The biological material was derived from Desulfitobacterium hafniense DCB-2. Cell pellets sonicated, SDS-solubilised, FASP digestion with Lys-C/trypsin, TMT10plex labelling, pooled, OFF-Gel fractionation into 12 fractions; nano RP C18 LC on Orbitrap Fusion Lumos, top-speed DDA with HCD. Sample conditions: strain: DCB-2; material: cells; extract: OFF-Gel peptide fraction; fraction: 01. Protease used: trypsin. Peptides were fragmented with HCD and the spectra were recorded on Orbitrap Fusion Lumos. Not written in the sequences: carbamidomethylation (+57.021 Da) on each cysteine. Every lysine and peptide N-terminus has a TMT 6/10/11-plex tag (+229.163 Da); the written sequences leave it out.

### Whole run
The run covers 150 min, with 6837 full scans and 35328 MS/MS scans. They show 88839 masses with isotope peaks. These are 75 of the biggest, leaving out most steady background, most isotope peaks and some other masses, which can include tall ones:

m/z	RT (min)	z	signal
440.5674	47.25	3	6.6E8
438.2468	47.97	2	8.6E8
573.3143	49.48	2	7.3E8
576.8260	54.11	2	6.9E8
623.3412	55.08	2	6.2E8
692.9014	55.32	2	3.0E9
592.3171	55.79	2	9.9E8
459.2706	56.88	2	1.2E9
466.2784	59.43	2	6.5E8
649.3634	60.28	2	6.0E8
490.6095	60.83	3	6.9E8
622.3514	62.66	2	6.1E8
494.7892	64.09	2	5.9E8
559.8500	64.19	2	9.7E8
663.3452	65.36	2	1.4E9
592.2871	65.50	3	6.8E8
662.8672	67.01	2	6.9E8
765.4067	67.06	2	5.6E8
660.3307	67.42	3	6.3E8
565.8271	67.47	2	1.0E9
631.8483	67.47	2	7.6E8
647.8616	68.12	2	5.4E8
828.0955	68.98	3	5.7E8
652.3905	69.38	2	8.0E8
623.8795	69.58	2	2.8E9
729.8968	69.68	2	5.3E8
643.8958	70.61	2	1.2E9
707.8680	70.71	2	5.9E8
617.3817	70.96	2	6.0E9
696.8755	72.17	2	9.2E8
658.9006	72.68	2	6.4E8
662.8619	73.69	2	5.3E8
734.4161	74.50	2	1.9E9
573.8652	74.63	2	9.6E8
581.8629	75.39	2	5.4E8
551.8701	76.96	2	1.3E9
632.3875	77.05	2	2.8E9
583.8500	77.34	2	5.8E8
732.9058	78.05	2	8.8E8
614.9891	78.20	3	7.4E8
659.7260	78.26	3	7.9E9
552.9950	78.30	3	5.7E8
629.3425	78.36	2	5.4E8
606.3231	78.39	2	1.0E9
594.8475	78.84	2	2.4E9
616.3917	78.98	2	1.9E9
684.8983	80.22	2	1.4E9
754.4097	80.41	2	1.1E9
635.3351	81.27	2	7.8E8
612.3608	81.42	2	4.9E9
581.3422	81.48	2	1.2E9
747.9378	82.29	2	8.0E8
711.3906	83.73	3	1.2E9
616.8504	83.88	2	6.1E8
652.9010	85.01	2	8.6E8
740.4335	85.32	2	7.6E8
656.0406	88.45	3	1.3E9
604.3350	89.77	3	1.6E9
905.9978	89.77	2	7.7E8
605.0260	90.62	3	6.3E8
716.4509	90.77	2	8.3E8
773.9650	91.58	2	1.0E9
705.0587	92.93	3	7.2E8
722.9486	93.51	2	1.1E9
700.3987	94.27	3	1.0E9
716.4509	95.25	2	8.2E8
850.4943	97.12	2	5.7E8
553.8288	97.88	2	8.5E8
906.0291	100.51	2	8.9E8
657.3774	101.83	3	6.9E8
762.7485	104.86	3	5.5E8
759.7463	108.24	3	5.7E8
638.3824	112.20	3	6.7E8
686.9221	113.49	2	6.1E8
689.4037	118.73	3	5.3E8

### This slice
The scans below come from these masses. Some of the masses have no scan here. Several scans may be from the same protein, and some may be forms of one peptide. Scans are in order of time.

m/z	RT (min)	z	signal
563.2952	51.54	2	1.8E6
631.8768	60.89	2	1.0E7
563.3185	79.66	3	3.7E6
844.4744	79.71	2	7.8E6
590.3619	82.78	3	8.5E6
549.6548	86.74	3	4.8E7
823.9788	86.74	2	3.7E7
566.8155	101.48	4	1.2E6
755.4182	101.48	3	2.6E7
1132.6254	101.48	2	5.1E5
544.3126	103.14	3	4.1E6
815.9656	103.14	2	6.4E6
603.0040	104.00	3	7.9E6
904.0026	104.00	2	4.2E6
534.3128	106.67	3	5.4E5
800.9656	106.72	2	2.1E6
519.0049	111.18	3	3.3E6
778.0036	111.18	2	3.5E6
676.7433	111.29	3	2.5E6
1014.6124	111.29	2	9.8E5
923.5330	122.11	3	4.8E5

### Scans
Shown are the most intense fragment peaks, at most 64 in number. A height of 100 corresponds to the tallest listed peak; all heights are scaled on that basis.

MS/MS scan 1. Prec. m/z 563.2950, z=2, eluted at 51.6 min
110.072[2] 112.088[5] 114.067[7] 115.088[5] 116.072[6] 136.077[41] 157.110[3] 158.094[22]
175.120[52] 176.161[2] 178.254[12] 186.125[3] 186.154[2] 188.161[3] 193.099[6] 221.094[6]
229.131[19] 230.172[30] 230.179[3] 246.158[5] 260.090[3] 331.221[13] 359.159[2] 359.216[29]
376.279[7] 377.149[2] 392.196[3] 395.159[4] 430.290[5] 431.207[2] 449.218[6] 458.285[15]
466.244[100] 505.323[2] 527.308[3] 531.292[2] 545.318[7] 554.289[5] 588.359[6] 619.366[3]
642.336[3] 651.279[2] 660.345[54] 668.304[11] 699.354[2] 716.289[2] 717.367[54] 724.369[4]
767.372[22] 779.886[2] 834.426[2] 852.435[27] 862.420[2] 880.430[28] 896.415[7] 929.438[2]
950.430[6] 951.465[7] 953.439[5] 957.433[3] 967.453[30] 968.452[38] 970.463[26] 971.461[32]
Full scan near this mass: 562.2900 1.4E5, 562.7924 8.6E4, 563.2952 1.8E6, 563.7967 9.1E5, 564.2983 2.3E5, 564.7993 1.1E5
Peak identities:
ion	m/z
imm R-NH3	112.088
imm Y	136.077
y(1)-H2O	157.110
y(1)-NH3	158.094
y(1)	175.120
GY-CO internal	193.099
GY internal	221.094
y(2)-NH3	229.131
whole tag	230.172
y(2)	246.158
SDG internal	260.090
a(1)	331.221
VSDG internal	359.159
b(1)	359.216
y(3)-NH3	392.196
a(2)	430.290
y(4)-NH3	449.218
b(2)	458.285
y(4)	466.244
b(3)-H2O	527.308
b(3)	545.318
p-H2O++	554.289
b(4)-H2O	642.336
y(6)-NH3	651.279
b(4)	660.345
y(6)	668.304
b(5)-H2O	699.354
b(5)	717.367
y(7)	767.372
a(6)	852.435
b(6)-H2O	862.420
b(6)	880.430
b(7)	951.465
Possible sequences:
1) EVSDGYAR (prob. 99%)
From: Large ribosomal subunit protein bL9 (rplI, B8G0I9)

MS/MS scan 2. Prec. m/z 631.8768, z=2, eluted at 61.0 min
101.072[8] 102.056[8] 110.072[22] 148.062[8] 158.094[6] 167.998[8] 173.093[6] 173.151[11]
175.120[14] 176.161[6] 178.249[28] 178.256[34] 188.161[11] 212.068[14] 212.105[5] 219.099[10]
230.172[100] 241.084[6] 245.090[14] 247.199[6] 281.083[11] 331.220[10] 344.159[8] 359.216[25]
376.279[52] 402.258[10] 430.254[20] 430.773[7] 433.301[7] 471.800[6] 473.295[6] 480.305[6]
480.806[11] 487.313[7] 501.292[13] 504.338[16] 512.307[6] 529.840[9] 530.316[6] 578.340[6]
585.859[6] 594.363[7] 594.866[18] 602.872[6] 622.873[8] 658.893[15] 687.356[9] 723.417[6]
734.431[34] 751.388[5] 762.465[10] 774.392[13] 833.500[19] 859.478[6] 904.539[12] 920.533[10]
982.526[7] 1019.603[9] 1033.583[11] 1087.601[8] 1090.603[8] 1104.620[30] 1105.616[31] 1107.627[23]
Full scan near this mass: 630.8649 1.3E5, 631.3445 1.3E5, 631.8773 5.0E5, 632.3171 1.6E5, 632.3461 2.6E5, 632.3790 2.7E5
Peak identities:
ion	m/z
imm E	102.056
whole tag	230.172
a(1)	331.220
b(1)	359.216
y(1)	376.279
a(2)	402.258
b(2)	430.254
a(3)	473.295
b(3)	501.292
p-H2O++	622.873
b(5)	687.356
y(5)	762.465
b(6)	774.392
y(6)	833.500
y(7)	904.539
Possible sequences:
1) EAAEGSLK (prob. 99%)
From: Glyceraldehyde-3-phosphate dehydrogenase (Dhaf_2756, B8FWG9)

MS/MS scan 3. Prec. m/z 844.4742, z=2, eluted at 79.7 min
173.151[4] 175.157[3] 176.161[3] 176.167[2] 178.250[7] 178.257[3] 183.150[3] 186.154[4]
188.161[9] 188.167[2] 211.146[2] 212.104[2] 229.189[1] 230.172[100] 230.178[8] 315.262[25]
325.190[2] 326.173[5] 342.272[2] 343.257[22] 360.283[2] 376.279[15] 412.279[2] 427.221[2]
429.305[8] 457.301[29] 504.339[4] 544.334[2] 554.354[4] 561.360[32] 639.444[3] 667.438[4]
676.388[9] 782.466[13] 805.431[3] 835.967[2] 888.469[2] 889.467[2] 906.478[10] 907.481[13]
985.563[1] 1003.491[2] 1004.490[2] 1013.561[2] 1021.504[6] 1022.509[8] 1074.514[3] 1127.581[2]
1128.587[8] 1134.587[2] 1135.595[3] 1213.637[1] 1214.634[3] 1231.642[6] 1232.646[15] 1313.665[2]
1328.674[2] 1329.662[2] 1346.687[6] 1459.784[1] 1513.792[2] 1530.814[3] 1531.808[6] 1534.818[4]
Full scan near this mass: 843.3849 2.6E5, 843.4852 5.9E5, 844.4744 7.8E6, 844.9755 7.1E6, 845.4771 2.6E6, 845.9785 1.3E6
Peak identities:
ion	m/z
PL-CO internal	183.150
PL internal	211.146
NP internal	212.104
whole tag	230.172
a(1)	315.262
NPL internal	325.190
PLD internal	326.173
b(1)	343.257
y(1)	376.279
PLDT internal	427.221
a(2)	429.305
b(2)	457.301
y(2)	504.339
y(3)-NH3	544.334
b(3)	554.354
y(3)	561.360
a(4)	639.444
b(4)	667.438
y(4)	676.388
b(5)	782.466
y(5)	805.431
p-NH3++	835.967
y(6)-H2O	888.469
y(6)	906.478
y(7)-H2O	1003.491
y(7)-H2O iso1	1004.490
y(7)	1021.504
b(8)	1127.581
y(8)	1134.587
y(9)-H2O	1213.637
y(9)	1231.642
y(10)-NH3	1328.674
Possible sequences:
1) INPLDTEDGQK (prob. 99%)
From: Citryl-CoA lyase (Dhaf_4207, B8FTX2)

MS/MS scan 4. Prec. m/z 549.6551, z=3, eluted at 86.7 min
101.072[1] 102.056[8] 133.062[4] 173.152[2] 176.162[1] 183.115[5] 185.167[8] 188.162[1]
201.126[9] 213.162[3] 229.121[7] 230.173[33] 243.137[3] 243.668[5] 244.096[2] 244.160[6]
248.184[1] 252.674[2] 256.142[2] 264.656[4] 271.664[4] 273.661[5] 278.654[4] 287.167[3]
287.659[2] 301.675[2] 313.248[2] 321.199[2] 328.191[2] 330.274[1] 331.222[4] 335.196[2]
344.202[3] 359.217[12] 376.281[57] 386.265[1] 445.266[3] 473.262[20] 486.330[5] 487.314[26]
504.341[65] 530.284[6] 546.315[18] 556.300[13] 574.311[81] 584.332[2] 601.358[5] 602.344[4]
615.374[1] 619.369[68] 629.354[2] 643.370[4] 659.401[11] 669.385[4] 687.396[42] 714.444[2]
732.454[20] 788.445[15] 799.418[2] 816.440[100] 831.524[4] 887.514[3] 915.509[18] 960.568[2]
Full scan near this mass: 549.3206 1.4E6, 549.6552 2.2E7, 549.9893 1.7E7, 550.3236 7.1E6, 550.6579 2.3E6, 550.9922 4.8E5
Peak identities:
ion	m/z
imm Q	101.072
imm E	102.056
VL-CO internal	185.167
EV-CO internal	201.126
VL internal	213.162
EV internal	229.121
whole tag	230.173
LE internal	243.137
DQ internal	244.096
y(2)-NH3++	244.160
y(2)++	252.674
y(3)-NH3++	301.675
VLD internal	328.191
a(1)	331.222
b(1)	359.217
y(1)	376.281
a(2)	445.266
b(2)	473.262
y(2)-H2O	486.330
y(2)-NH3	487.314
y(2)	504.341
a(3)	546.315
b(3)-H2O	556.300
b(3)	574.311
y(3)-H2O	601.358
y(3)-NH3	602.344
y(3)	619.369
a(4)	659.401
b(4)-H2O	669.385
b(4)	687.396
y(4)-H2O	714.444
y(4)	732.454
a(5)	788.445
b(5)-NH3	799.418
b(5)	816.440
y(5)	831.524
a(6)	887.514
b(6)	915.509
y(6)	960.568
Possible sequences:
1) ENTLEVLDQK (prob. 99%)
From: Glyceraldehyde-3-phosphate dehydrogenase (Dhaf_2756, B8FWG9)

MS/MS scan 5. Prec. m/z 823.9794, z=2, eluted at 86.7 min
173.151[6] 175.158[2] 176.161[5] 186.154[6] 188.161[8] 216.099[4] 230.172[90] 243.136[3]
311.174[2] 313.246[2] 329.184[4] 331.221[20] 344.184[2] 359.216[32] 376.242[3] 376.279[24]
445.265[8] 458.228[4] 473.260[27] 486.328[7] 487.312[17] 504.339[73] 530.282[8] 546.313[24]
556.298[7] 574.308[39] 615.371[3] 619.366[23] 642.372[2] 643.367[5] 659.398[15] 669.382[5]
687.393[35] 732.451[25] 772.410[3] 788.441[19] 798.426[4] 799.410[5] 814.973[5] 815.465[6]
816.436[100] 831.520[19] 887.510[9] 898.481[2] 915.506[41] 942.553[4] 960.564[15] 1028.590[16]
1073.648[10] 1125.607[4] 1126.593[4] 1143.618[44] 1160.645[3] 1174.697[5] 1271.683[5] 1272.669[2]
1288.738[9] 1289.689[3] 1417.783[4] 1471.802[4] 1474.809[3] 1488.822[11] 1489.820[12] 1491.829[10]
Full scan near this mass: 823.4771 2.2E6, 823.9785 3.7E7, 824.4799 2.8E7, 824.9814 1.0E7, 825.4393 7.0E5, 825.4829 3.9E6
The same neutral mass as scan 4, in a different charge state and at about the same time. The peaks in common include that scan's b(5), b(6), y(1), y(2), y(3), y(4), y(5) and y(6).
Peak identities:
ion	m/z
NT internal	216.099
whole tag	230.172
LE internal	243.136
NTL-H2O internal	311.174
NTL internal	329.184
a(1)	331.221
TLE internal	344.184
b(1)	359.216
y(1)	376.279
a(2)	445.265
NTLE internal	458.228
b(2)	473.260
y(2)-H2O	486.328
y(2)-NH3	487.312
y(2)	504.339
a(3)	546.313
b(3)-H2O	556.298
b(3)	574.308
y(3)	619.366
a(4)	659.398
b(4)-H2O	669.382
b(4)	687.393
y(4)	732.451
a(5)	788.441
b(5)-H2O	798.426
b(5)-NH3	799.410
p-H2O++	814.973
p-NH3++	815.465
b(5)	816.436
y(5)	831.520
a(6)	887.510
b(6)-NH3	898.481
b(6)	915.506
y(6)-H2O	942.553
y(6)	960.564
b(7)	1028.590
y(7)	1073.648
b(8)-H2O	1125.607
b(8)-NH3	1126.593
b(8)	1143.618
y(8)	1174.697
b(9)	1271.683
y(9)	1288.738
Possible sequences:
1) ENTLEVLDQK (prob. 99%)
From: Glyceraldehyde-3-phosphate dehydrogenase (Dhaf_2756, B8FWG9)

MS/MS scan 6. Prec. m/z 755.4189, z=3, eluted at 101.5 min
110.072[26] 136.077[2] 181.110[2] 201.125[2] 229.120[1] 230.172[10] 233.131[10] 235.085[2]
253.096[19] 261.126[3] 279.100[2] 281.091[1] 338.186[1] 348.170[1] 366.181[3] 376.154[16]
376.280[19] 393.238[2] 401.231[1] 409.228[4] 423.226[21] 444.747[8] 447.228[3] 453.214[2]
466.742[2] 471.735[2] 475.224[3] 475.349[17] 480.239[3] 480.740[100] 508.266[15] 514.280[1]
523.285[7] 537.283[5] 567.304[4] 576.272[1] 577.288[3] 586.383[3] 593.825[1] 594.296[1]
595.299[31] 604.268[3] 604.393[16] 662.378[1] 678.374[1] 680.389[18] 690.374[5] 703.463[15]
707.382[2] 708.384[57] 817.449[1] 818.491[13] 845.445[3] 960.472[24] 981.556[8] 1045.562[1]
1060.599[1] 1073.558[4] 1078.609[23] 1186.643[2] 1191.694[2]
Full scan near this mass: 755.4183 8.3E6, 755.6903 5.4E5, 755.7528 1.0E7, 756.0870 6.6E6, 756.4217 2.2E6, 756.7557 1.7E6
Peak identities:
ion	m/z
imm H	110.072
imm Y	136.077
SI internal	201.125
DI internal	229.120
whole tag	230.172
PY-CO internal	233.131
HD internal	253.096
PY internal	261.126
YD internal	279.100
SIH internal	338.186
IHD internal	366.181
PYD internal	376.154
y(1)	376.280
b(1)	393.238
b(5)++	423.226
DSIH internal	453.214
b(6)-H2O++	471.735
PYDV internal	475.224
y(2)	475.349
b(6)++	480.740
b(2)	508.266
b(7)++	537.283
a(3)	567.304
b(3)-H2O	577.288
y(3)-H2O	586.383
b(8)++	593.825
b(3)	595.299
PYDVE internal	604.268
y(3)	604.393
a(4)	680.389
b(4)-H2O	690.374
y(4)	703.463
b(4)	708.384
a(5)	817.449
y(5)	818.491
b(5)	845.445
b(6)	960.472
y(6)	981.556
a(7)	1045.562
y(7)-H2O	1060.599
b(7)	1073.558
y(7)	1078.609
b(8)	1186.643
y(8)	1191.694
Possible sequences:
1) YDSIHDILPYDVEVK (prob. 99%)
From: Glyceraldehyde-3-phosphate dehydrogenase (Dhaf_2756, B8FWG9)

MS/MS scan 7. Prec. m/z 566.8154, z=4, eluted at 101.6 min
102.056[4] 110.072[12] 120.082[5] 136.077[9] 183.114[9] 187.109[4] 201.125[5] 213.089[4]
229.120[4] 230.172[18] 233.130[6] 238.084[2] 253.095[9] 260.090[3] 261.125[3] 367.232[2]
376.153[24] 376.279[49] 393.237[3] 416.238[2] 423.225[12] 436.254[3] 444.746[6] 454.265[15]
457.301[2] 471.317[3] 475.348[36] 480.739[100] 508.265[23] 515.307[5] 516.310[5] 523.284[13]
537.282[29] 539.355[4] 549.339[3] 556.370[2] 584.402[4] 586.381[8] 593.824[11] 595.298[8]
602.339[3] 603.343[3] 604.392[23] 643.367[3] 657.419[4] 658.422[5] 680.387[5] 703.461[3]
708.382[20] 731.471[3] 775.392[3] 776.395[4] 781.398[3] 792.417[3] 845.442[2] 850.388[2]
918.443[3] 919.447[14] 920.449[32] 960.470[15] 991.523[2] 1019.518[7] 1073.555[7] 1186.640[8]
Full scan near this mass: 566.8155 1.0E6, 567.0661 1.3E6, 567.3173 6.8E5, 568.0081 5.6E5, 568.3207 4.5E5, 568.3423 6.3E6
Same neutral mass as scan 6, in a different charge state and at about the same time. Shared peaks include scan 6's b(7), b(7)++, b(8), b(8)++, y(1), y(2), y(3) and y(4).
Peak identities:
ion	m/z
imm E	102.056
imm H	110.072
imm Y	136.077
SI-H2O internal	183.114
SI internal	201.125
DI internal	229.120
whole tag	230.172
PY-CO internal	233.130
HD internal	253.095
PY internal	261.125
PYD internal	376.153
y(1)	376.279
b(1)	393.237
b(5)++	423.225
y(2)	475.348
b(6)++	480.739
b(2)	508.265
b(7)++	537.282
y(3)-H2O	586.381
b(8)++	593.824
b(3)	595.298
y(3)	604.392
a(4)	680.387
y(4)	703.461
b(4)	708.382
b(11)++	781.398
b(5)	845.442
b(6)	960.470
b(7)	1073.555
b(8)	1186.640
Possible sequences:
1) YDSIHDILPYDVEVK (prob. 99%)
From: Glyceraldehyde-3-phosphate dehydrogenase (Dhaf_2756, B8FWG9)

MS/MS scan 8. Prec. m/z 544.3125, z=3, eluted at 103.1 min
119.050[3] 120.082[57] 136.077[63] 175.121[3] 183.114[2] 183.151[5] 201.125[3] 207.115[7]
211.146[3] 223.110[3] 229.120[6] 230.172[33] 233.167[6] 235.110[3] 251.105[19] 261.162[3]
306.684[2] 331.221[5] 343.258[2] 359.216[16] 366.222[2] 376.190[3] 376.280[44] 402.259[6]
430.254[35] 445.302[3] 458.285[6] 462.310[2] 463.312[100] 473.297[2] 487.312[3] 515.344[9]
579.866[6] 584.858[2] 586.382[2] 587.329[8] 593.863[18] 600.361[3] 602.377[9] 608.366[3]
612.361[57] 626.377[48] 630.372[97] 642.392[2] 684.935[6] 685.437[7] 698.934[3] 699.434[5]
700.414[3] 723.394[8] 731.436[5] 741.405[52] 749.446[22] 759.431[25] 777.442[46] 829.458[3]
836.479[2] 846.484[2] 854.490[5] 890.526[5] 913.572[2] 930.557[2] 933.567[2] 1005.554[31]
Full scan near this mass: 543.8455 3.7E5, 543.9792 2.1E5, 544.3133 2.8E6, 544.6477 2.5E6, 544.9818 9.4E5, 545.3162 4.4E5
Peak identities:
ion	m/z
imm F	120.082
imm Y	136.077
LS-H2O internal	183.114
LS internal	201.125
SF-CO internal	207.115
YS-CO internal	223.110
LD internal	229.120
whole tag	230.172
FL-CO internal	233.167
SF internal	235.110
YS internal	251.105
FL internal	261.162
a(1)	331.221
b(1)	359.216
FLD internal	376.190
y(1)	376.280
a(2)	402.259
b(2)	430.254
y(2)-H2O	445.302
y(2)	463.312
a(3)	515.344
a(4)	602.377
y(3)-H2O	608.366
b(4)-H2O	612.361
y(3)	626.377
b(4)	630.372
y(4)-H2O	723.394
y(4)	741.405
a(5)	749.446
b(5)-H2O	759.431
b(5)	777.442
y(5)-H2O	836.479
y(5)	854.490
b(6)	890.526
b(7)	1005.554
Possible sequences:
1) EALSFLDYSK (prob. 99%)
From: Citryl-CoA lyase (Dhaf_4207, B8FTX2)

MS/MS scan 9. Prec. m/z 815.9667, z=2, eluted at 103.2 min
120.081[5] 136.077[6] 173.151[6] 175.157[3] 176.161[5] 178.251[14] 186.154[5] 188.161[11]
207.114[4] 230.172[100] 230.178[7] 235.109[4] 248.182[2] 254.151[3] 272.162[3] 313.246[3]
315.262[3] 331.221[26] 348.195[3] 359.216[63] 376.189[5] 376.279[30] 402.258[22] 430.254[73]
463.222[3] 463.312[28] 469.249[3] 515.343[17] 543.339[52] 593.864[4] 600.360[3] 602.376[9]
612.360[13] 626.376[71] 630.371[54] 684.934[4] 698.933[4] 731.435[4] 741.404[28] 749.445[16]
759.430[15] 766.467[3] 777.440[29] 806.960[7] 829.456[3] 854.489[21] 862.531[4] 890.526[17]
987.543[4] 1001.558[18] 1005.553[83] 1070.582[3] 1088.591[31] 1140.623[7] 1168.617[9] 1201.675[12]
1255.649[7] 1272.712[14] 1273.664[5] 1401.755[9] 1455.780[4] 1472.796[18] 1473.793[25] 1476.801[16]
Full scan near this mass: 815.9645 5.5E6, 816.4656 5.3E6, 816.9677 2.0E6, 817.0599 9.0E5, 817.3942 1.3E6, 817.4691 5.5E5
Same neutral mass as scan 8, in a different charge state and at about the same time. Recurring here: that scan's b(5), b(6), b(7), y(1), y(2), y(3), y(4) and y(5).
Peak identities:
ion	m/z
imm F	120.081
imm Y	136.077
SF-CO internal	207.114
whole tag	230.172
SF internal	235.109
ALS-H2O internal	254.151
ALS internal	272.162
a(1)	331.221
LSF internal	348.195
b(1)	359.216
FLD internal	376.189
y(1)	376.279
a(2)	402.258
b(2)	430.254
SFLD internal	463.222
y(2)	463.312
a(3)	515.343
b(3)	543.339
a(4)	602.376
b(4)-H2O	612.360
y(3)	626.376
b(4)	630.371
y(4)	741.404
a(5)	749.445
b(5)-H2O	759.430
b(5)	777.440
p-H2O++	806.960
y(5)	854.489
a(6)	862.531
b(6)	890.526
b(7)-H2O	987.543
y(6)	1001.558
b(7)	1005.553
y(7)-H2O	1070.582
y(7)	1088.591
a(8)	1140.623
b(8)	1168.617
y(8)	1201.675
b(9)	1255.649
y(9)	1272.712
Possible sequences:
1) EALSFLDYSK (prob. 99%)
From: Citryl-CoA lyase (Dhaf_4207, B8FTX2)

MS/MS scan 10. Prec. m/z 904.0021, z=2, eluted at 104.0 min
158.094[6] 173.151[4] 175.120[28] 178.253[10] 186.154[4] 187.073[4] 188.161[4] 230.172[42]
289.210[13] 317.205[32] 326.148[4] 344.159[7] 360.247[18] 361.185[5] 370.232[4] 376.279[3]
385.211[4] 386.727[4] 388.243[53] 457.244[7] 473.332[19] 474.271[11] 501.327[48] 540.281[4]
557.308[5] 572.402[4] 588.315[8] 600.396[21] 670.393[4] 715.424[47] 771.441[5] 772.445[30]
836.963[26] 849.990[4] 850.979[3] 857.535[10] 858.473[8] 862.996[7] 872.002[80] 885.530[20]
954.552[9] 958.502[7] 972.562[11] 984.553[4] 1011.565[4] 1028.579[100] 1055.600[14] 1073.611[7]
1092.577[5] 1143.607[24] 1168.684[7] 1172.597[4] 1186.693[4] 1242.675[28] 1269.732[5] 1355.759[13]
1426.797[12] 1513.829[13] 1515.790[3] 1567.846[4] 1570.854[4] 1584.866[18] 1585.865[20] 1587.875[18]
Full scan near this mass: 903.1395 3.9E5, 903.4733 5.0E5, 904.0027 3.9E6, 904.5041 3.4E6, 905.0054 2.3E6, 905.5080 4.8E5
Peak identities:
ion	m/z
y(1)-NH3	158.094
y(1)	175.120
GE internal	187.073
whole tag	230.172
a(1)	289.210
b(1)	317.205
y(3)-NH3	344.159
a(2)	360.247
y(3)	361.185
b(2)-H2O	370.232
IVDG internal	385.211
b(2)	388.243
y(4)-NH3	457.244
a(3)	473.332
y(4)	474.271
b(3)	501.327
y(5)-CH4SO	557.308
a(4)	572.402
b(4)	600.396
y(6)-CH4SO	670.393
b(5)	715.424
y(7)-CH4SO	771.441
b(6)	772.445
a(7)	857.535
y(8)-CH4SO	858.473
p-CH4SO++	872.002
b(7)	885.530
b(8)-H2O	954.552
b(8)	972.562
y(10)-CH4SO	1028.579
b(9)-H2O	1055.600
b(9)	1073.611
y(10)	1092.577
y(11)-CH4SO	1143.607
b(10)-H2O	1168.684
b(10)	1186.693
y(12)-CH4SO	1242.675
b(11)-CH4SO	1269.732
y(13)-CH4SO	1355.759
y(14)-CH4SO	1426.797
Possible sequences:
1) SAIVDGLSTLM[Oxidation]LGER (prob. 99%)
From: Glyceraldehyde-3-phosphate dehydrogenase (Dhaf_2756, B8FWG9)

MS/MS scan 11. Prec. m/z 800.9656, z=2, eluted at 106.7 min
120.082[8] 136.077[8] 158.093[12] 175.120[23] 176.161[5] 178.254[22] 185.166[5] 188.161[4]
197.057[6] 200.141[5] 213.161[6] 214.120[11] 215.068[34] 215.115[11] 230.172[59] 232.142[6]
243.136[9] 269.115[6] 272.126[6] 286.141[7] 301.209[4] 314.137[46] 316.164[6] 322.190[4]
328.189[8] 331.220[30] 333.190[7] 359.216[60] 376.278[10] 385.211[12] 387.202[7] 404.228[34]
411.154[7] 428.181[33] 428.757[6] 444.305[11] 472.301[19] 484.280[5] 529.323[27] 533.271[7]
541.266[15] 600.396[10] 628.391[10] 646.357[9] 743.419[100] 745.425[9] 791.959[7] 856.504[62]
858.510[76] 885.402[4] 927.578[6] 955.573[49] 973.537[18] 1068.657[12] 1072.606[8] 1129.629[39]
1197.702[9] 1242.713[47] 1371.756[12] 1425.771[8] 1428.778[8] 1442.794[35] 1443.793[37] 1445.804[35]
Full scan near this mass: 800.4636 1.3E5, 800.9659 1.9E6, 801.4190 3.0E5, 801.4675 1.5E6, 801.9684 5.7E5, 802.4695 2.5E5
Peak identities:
ion	m/z
y(1)-NH3	158.093
y(1)	175.120
LV-CO internal	185.166
LV internal	213.161
y(2)-NH3	215.115
whole tag	230.172
y(2)	232.142
IE internal	243.136
GVD internal	272.126
y(3)-NH3	316.164
VDL internal	328.189
a(1)	331.220
y(3)	333.190
b(1)	359.216
LGVD internal	385.211
y(4)-NH3	387.202
y(4)	404.228
a(2)	444.305
b(2)	472.301
b(3)	529.323
y(5)	533.271
a(4)	600.396
b(4)	628.391
y(6)	646.357
b(5)	743.419
y(7)	745.425
p-H2O++	791.959
b(6)	856.504
y(8)	858.510
a(7)	927.578
b(7)	955.573
y(9)	973.537
b(8)	1068.657
y(10)	1072.606
y(11)	1129.629
b(9)	1197.702
y(12)	1242.713
Possible sequences:
1) ELGVDLVIEATGR (prob. 99%)
From: Glyceraldehyde-3-phosphate dehydrogenase (Dhaf_2756, B8FWG9)

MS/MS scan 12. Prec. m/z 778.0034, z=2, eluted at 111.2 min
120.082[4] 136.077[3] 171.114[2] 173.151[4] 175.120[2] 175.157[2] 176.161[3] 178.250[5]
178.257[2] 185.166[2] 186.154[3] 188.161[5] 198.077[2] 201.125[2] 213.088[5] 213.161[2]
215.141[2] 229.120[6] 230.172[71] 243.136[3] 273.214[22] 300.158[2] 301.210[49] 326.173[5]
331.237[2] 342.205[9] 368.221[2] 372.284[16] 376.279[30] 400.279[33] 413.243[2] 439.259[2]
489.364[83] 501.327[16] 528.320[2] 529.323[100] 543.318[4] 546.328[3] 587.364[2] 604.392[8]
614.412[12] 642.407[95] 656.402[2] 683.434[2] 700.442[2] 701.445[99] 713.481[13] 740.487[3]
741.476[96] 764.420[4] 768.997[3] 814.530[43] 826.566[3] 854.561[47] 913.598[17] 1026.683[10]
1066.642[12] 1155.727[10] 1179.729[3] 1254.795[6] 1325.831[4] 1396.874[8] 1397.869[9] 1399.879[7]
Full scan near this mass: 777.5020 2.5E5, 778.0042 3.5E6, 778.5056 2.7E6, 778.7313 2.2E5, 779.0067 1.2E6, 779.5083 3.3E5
Peak identities:
ion	m/z
LV-CO internal	185.166
VE-CO internal	201.125
PD internal	213.088
LV internal	213.161
EL-CO internal	215.141
VE internal	229.120
whole tag	230.172
EL internal	243.136
a(1)	273.214
b(1)	301.210
LPD internal	326.173
VEL internal	342.205
a(2)	372.284
y(1)	376.279
b(2)	400.279
LPDL internal	439.259
y(2)	489.364
a(3)	501.327
b(3)	529.323
y(3)-NH3	587.364
y(3)	604.392
a(4)	614.412
b(4)	642.407
y(4)-H2O	683.434
y(4)	701.445
a(5)	713.481
b(5)	741.476
p-H2O++	768.997
y(5)	814.530
a(6)	826.566
b(6)	854.561
y(6)	913.598
y(7)	1026.683
b(8)	1066.642
y(8)	1155.727
b(9)	1179.729
y(9)	1254.795
Possible sequences:
1) AVELVLPDLK (prob. 99%)
From: Glyceraldehyde-3-phosphate dehydrogenase (Dhaf_2756, B8FWG9)

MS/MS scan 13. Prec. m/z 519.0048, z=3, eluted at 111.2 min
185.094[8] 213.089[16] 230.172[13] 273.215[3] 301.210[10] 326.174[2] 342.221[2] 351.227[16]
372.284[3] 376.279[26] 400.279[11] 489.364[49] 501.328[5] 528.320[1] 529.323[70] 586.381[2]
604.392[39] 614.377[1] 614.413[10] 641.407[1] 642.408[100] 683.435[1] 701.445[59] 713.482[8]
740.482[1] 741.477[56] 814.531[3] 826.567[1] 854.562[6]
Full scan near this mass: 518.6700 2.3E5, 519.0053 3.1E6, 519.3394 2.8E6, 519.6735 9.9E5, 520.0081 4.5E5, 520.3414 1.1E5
Same neutral mass as scan 12, at another charge and at about the same time. The peaks in common include scan 12's b(4), b(5), b(6), y(1), y(2), y(3), y(4) and y(5).
Peak identities:
ion	m/z
PD-CO internal	185.094
PD internal	213.089
whole tag	230.172
a(1)	273.215
b(1)	301.210
LPD internal	326.174
y(4)-H2O++	342.221
y(4)++	351.227
a(2)	372.284
y(1)	376.279
b(2)	400.279
y(2)	489.364
a(3)	501.328
b(3)	529.323
y(3)-H2O	586.381
y(3)	604.392
a(4)	614.413
b(4)	642.408
y(4)-H2O	683.435
y(4)	701.445
a(5)	713.482
b(5)	741.477
y(5)	814.531
a(6)	826.567
b(6)	854.562
Possible sequences:
1) AVELVLPDLK (prob. 99%)
From: Glyceraldehyde-3-phosphate dehydrogenase (Dhaf_2756, B8FWG9)

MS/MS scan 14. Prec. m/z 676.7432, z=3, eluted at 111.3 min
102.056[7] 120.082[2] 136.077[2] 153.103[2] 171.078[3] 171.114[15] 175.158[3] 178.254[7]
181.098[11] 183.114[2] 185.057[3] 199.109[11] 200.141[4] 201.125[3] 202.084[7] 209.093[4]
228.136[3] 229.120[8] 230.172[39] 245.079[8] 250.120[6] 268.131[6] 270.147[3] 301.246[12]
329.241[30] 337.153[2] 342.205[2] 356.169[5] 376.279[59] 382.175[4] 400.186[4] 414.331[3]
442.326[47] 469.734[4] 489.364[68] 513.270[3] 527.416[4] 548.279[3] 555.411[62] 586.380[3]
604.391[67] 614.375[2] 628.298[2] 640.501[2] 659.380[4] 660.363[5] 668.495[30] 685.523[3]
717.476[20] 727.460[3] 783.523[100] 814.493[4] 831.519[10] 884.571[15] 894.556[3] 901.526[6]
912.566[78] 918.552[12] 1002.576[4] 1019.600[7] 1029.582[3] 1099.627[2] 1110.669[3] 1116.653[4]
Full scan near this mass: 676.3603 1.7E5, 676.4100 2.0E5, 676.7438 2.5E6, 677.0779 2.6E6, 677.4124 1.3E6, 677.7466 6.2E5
Peak identities:
ion	m/z
imm E	102.056
PT-CO internal	171.114
PT-H2O internal	181.098
PT internal	199.109
NL-CO internal	200.141
LD-CO internal	201.125
SN internal	202.084
NL internal	228.136
LD internal	229.120
whole tag	230.172
DE internal	245.079
a(1)	301.246
b(1)	329.241
LLD internal	342.205
y(1)	376.279
PTSN internal	400.186
a(2)	414.331
b(2)	442.326
y(2)	489.364
PTSNL internal	513.270
a(3)	527.416
b(3)	555.411
y(3)-H2O	586.380
y(3)	604.391
PTSNLD internal	628.298
a(4)	640.501
b(4)	668.495
y(4)	717.476
b(5)	783.523
y(5)-NH3	814.493
y(5)	831.519
a(6)	884.571
b(6)-H2O	894.556
y(6)-NH3	901.526
b(6)	912.566
y(6)	918.552
y(7)-NH3	1002.576
y(7)	1019.600
y(8)-NH3	1099.627
b(8)	1110.669
y(8)	1116.653
Possible sequences:
1) VLLLDEPTSNLDLK (prob. 99%)
From: ABC transporter related (Dhaf_0345, B8G1N9)

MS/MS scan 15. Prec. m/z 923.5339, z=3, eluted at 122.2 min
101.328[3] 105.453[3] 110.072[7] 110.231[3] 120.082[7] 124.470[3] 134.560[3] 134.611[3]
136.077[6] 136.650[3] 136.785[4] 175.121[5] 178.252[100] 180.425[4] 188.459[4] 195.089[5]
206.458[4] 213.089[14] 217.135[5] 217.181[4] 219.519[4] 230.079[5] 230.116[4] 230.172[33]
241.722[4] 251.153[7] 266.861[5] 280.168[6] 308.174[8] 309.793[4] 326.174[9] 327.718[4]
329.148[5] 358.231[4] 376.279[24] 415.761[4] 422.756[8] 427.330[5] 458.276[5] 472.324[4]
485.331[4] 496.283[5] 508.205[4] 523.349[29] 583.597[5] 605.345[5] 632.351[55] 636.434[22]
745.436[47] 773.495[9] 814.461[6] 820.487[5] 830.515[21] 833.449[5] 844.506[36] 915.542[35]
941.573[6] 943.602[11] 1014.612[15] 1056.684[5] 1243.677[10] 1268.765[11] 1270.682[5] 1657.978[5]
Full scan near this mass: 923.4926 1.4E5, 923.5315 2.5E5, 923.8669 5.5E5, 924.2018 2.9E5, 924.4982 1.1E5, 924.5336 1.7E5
Peak identities:
ion	m/z
imm H	110.072
imm F	120.082
GH internal	195.089
PD internal	213.089
ND internal	230.079
whole tag	230.172
HL internal	251.153
LGH internal	308.174
PDL internal	326.174
VND internal	329.148
y(1)	376.279
y(5)++	415.761
PDLLG internal	496.283
y(2)	523.349
b(4)	632.351
y(3)	636.434
b(5)	745.436
y(4)	773.495
y(5)	830.515
b(6)	844.506
b(7)	915.542
y(6)	943.602
b(8)	1014.612
y(7)	1056.684
b(10)	1243.677
y(9)	1268.765
Possible sequences:
1) SSLDIVAVNDLGSPDLLGHLFK (prob. 99%)
From: Glyceraldehyde-3-phosphate dehydrogenase (Dhaf_2756, B8FWG9)

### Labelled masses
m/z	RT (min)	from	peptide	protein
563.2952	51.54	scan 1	EVSDGYAR	rplI
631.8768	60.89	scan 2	EAAEGSLK	Glyceraldehyde-3-phosphate dehydrogenase (B8FWG9)
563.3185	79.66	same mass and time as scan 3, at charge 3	INPLDTEDGQK	Citryl-CoA lyase (B8FTX2)
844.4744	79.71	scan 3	INPLDTEDGQK	Citryl-CoA lyase (B8FTX2)
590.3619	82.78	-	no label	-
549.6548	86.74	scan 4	ENTLEVLDQK	Glyceraldehyde-3-phosphate dehydrogenase (B8FWG9)
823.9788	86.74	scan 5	ENTLEVLDQK	Glyceraldehyde-3-phosphate dehydrogenase (B8FWG9)
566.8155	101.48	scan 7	YDSIHDILPYDVEVK	Glyceraldehyde-3-phosphate dehydrogenase (B8FWG9)
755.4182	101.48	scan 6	YDSIHDILPYDVEVK	Glyceraldehyde-3-phosphate dehydrogenase (B8FWG9)
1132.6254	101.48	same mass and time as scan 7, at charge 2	YDSIHDILPYDVEVK	Glyceraldehyde-3-phosphate dehydrogenase (B8FWG9)
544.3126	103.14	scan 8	EALSFLDYSK	Citryl-CoA lyase (B8FTX2)
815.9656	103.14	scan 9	EALSFLDYSK	Citryl-CoA lyase (B8FTX2)
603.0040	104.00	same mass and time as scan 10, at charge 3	SAIVDGLSTLM[Oxidation]LGER	Glyceraldehyde-3-phosphate dehydrogenase (B8FWG9)
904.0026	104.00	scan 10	SAIVDGLSTLM[Oxidation]LGER	Glyceraldehyde-3-phosphate dehydrogenase (B8FWG9)
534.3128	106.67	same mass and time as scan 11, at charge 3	ELGVDLVIEATGR	Glyceraldehyde-3-phosphate dehydrogenase (B8FWG9)
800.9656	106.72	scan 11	ELGVDLVIEATGR	Glyceraldehyde-3-phosphate dehydrogenase (B8FWG9)
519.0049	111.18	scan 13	AVELVLPDLK	Glyceraldehyde-3-phosphate dehydrogenase (B8FWG9)
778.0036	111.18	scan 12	AVELVLPDLK	Glyceraldehyde-3-phosphate dehydrogenase (B8FWG9)
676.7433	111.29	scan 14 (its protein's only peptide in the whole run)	VLLLDEPTSNLDLK	ABC transporter related (B8G1N9) (rests on one peptide)
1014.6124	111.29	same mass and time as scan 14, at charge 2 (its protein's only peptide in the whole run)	VLLLDEPTSNLDLK	ABC transporter related (B8G1N9) (rests on one peptide)
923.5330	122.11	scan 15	SSLDIVAVNDLGSPDLLGHLFK	Glyceraldehyde-3-phosphate dehydrogenase (B8FWG9)

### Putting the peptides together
- Scans 2, 4, 5, 6, 7, 10, 11, 12, 13 and 15: 7 peptides of Glyceraldehyde-3-phosphate dehydrogenase (Dhaf_2756, B8FWG9). These scans cover residues 26-72, 88-100, 216-225, 264-271 and 292-306 of its 336 residues.
- Scans 3, 8 and 9: 2 peptides of Citryl-CoA lyase (Dhaf_4207, B8FTX2). These scans cover residues 52-61 and 68-78 of its 234 residues.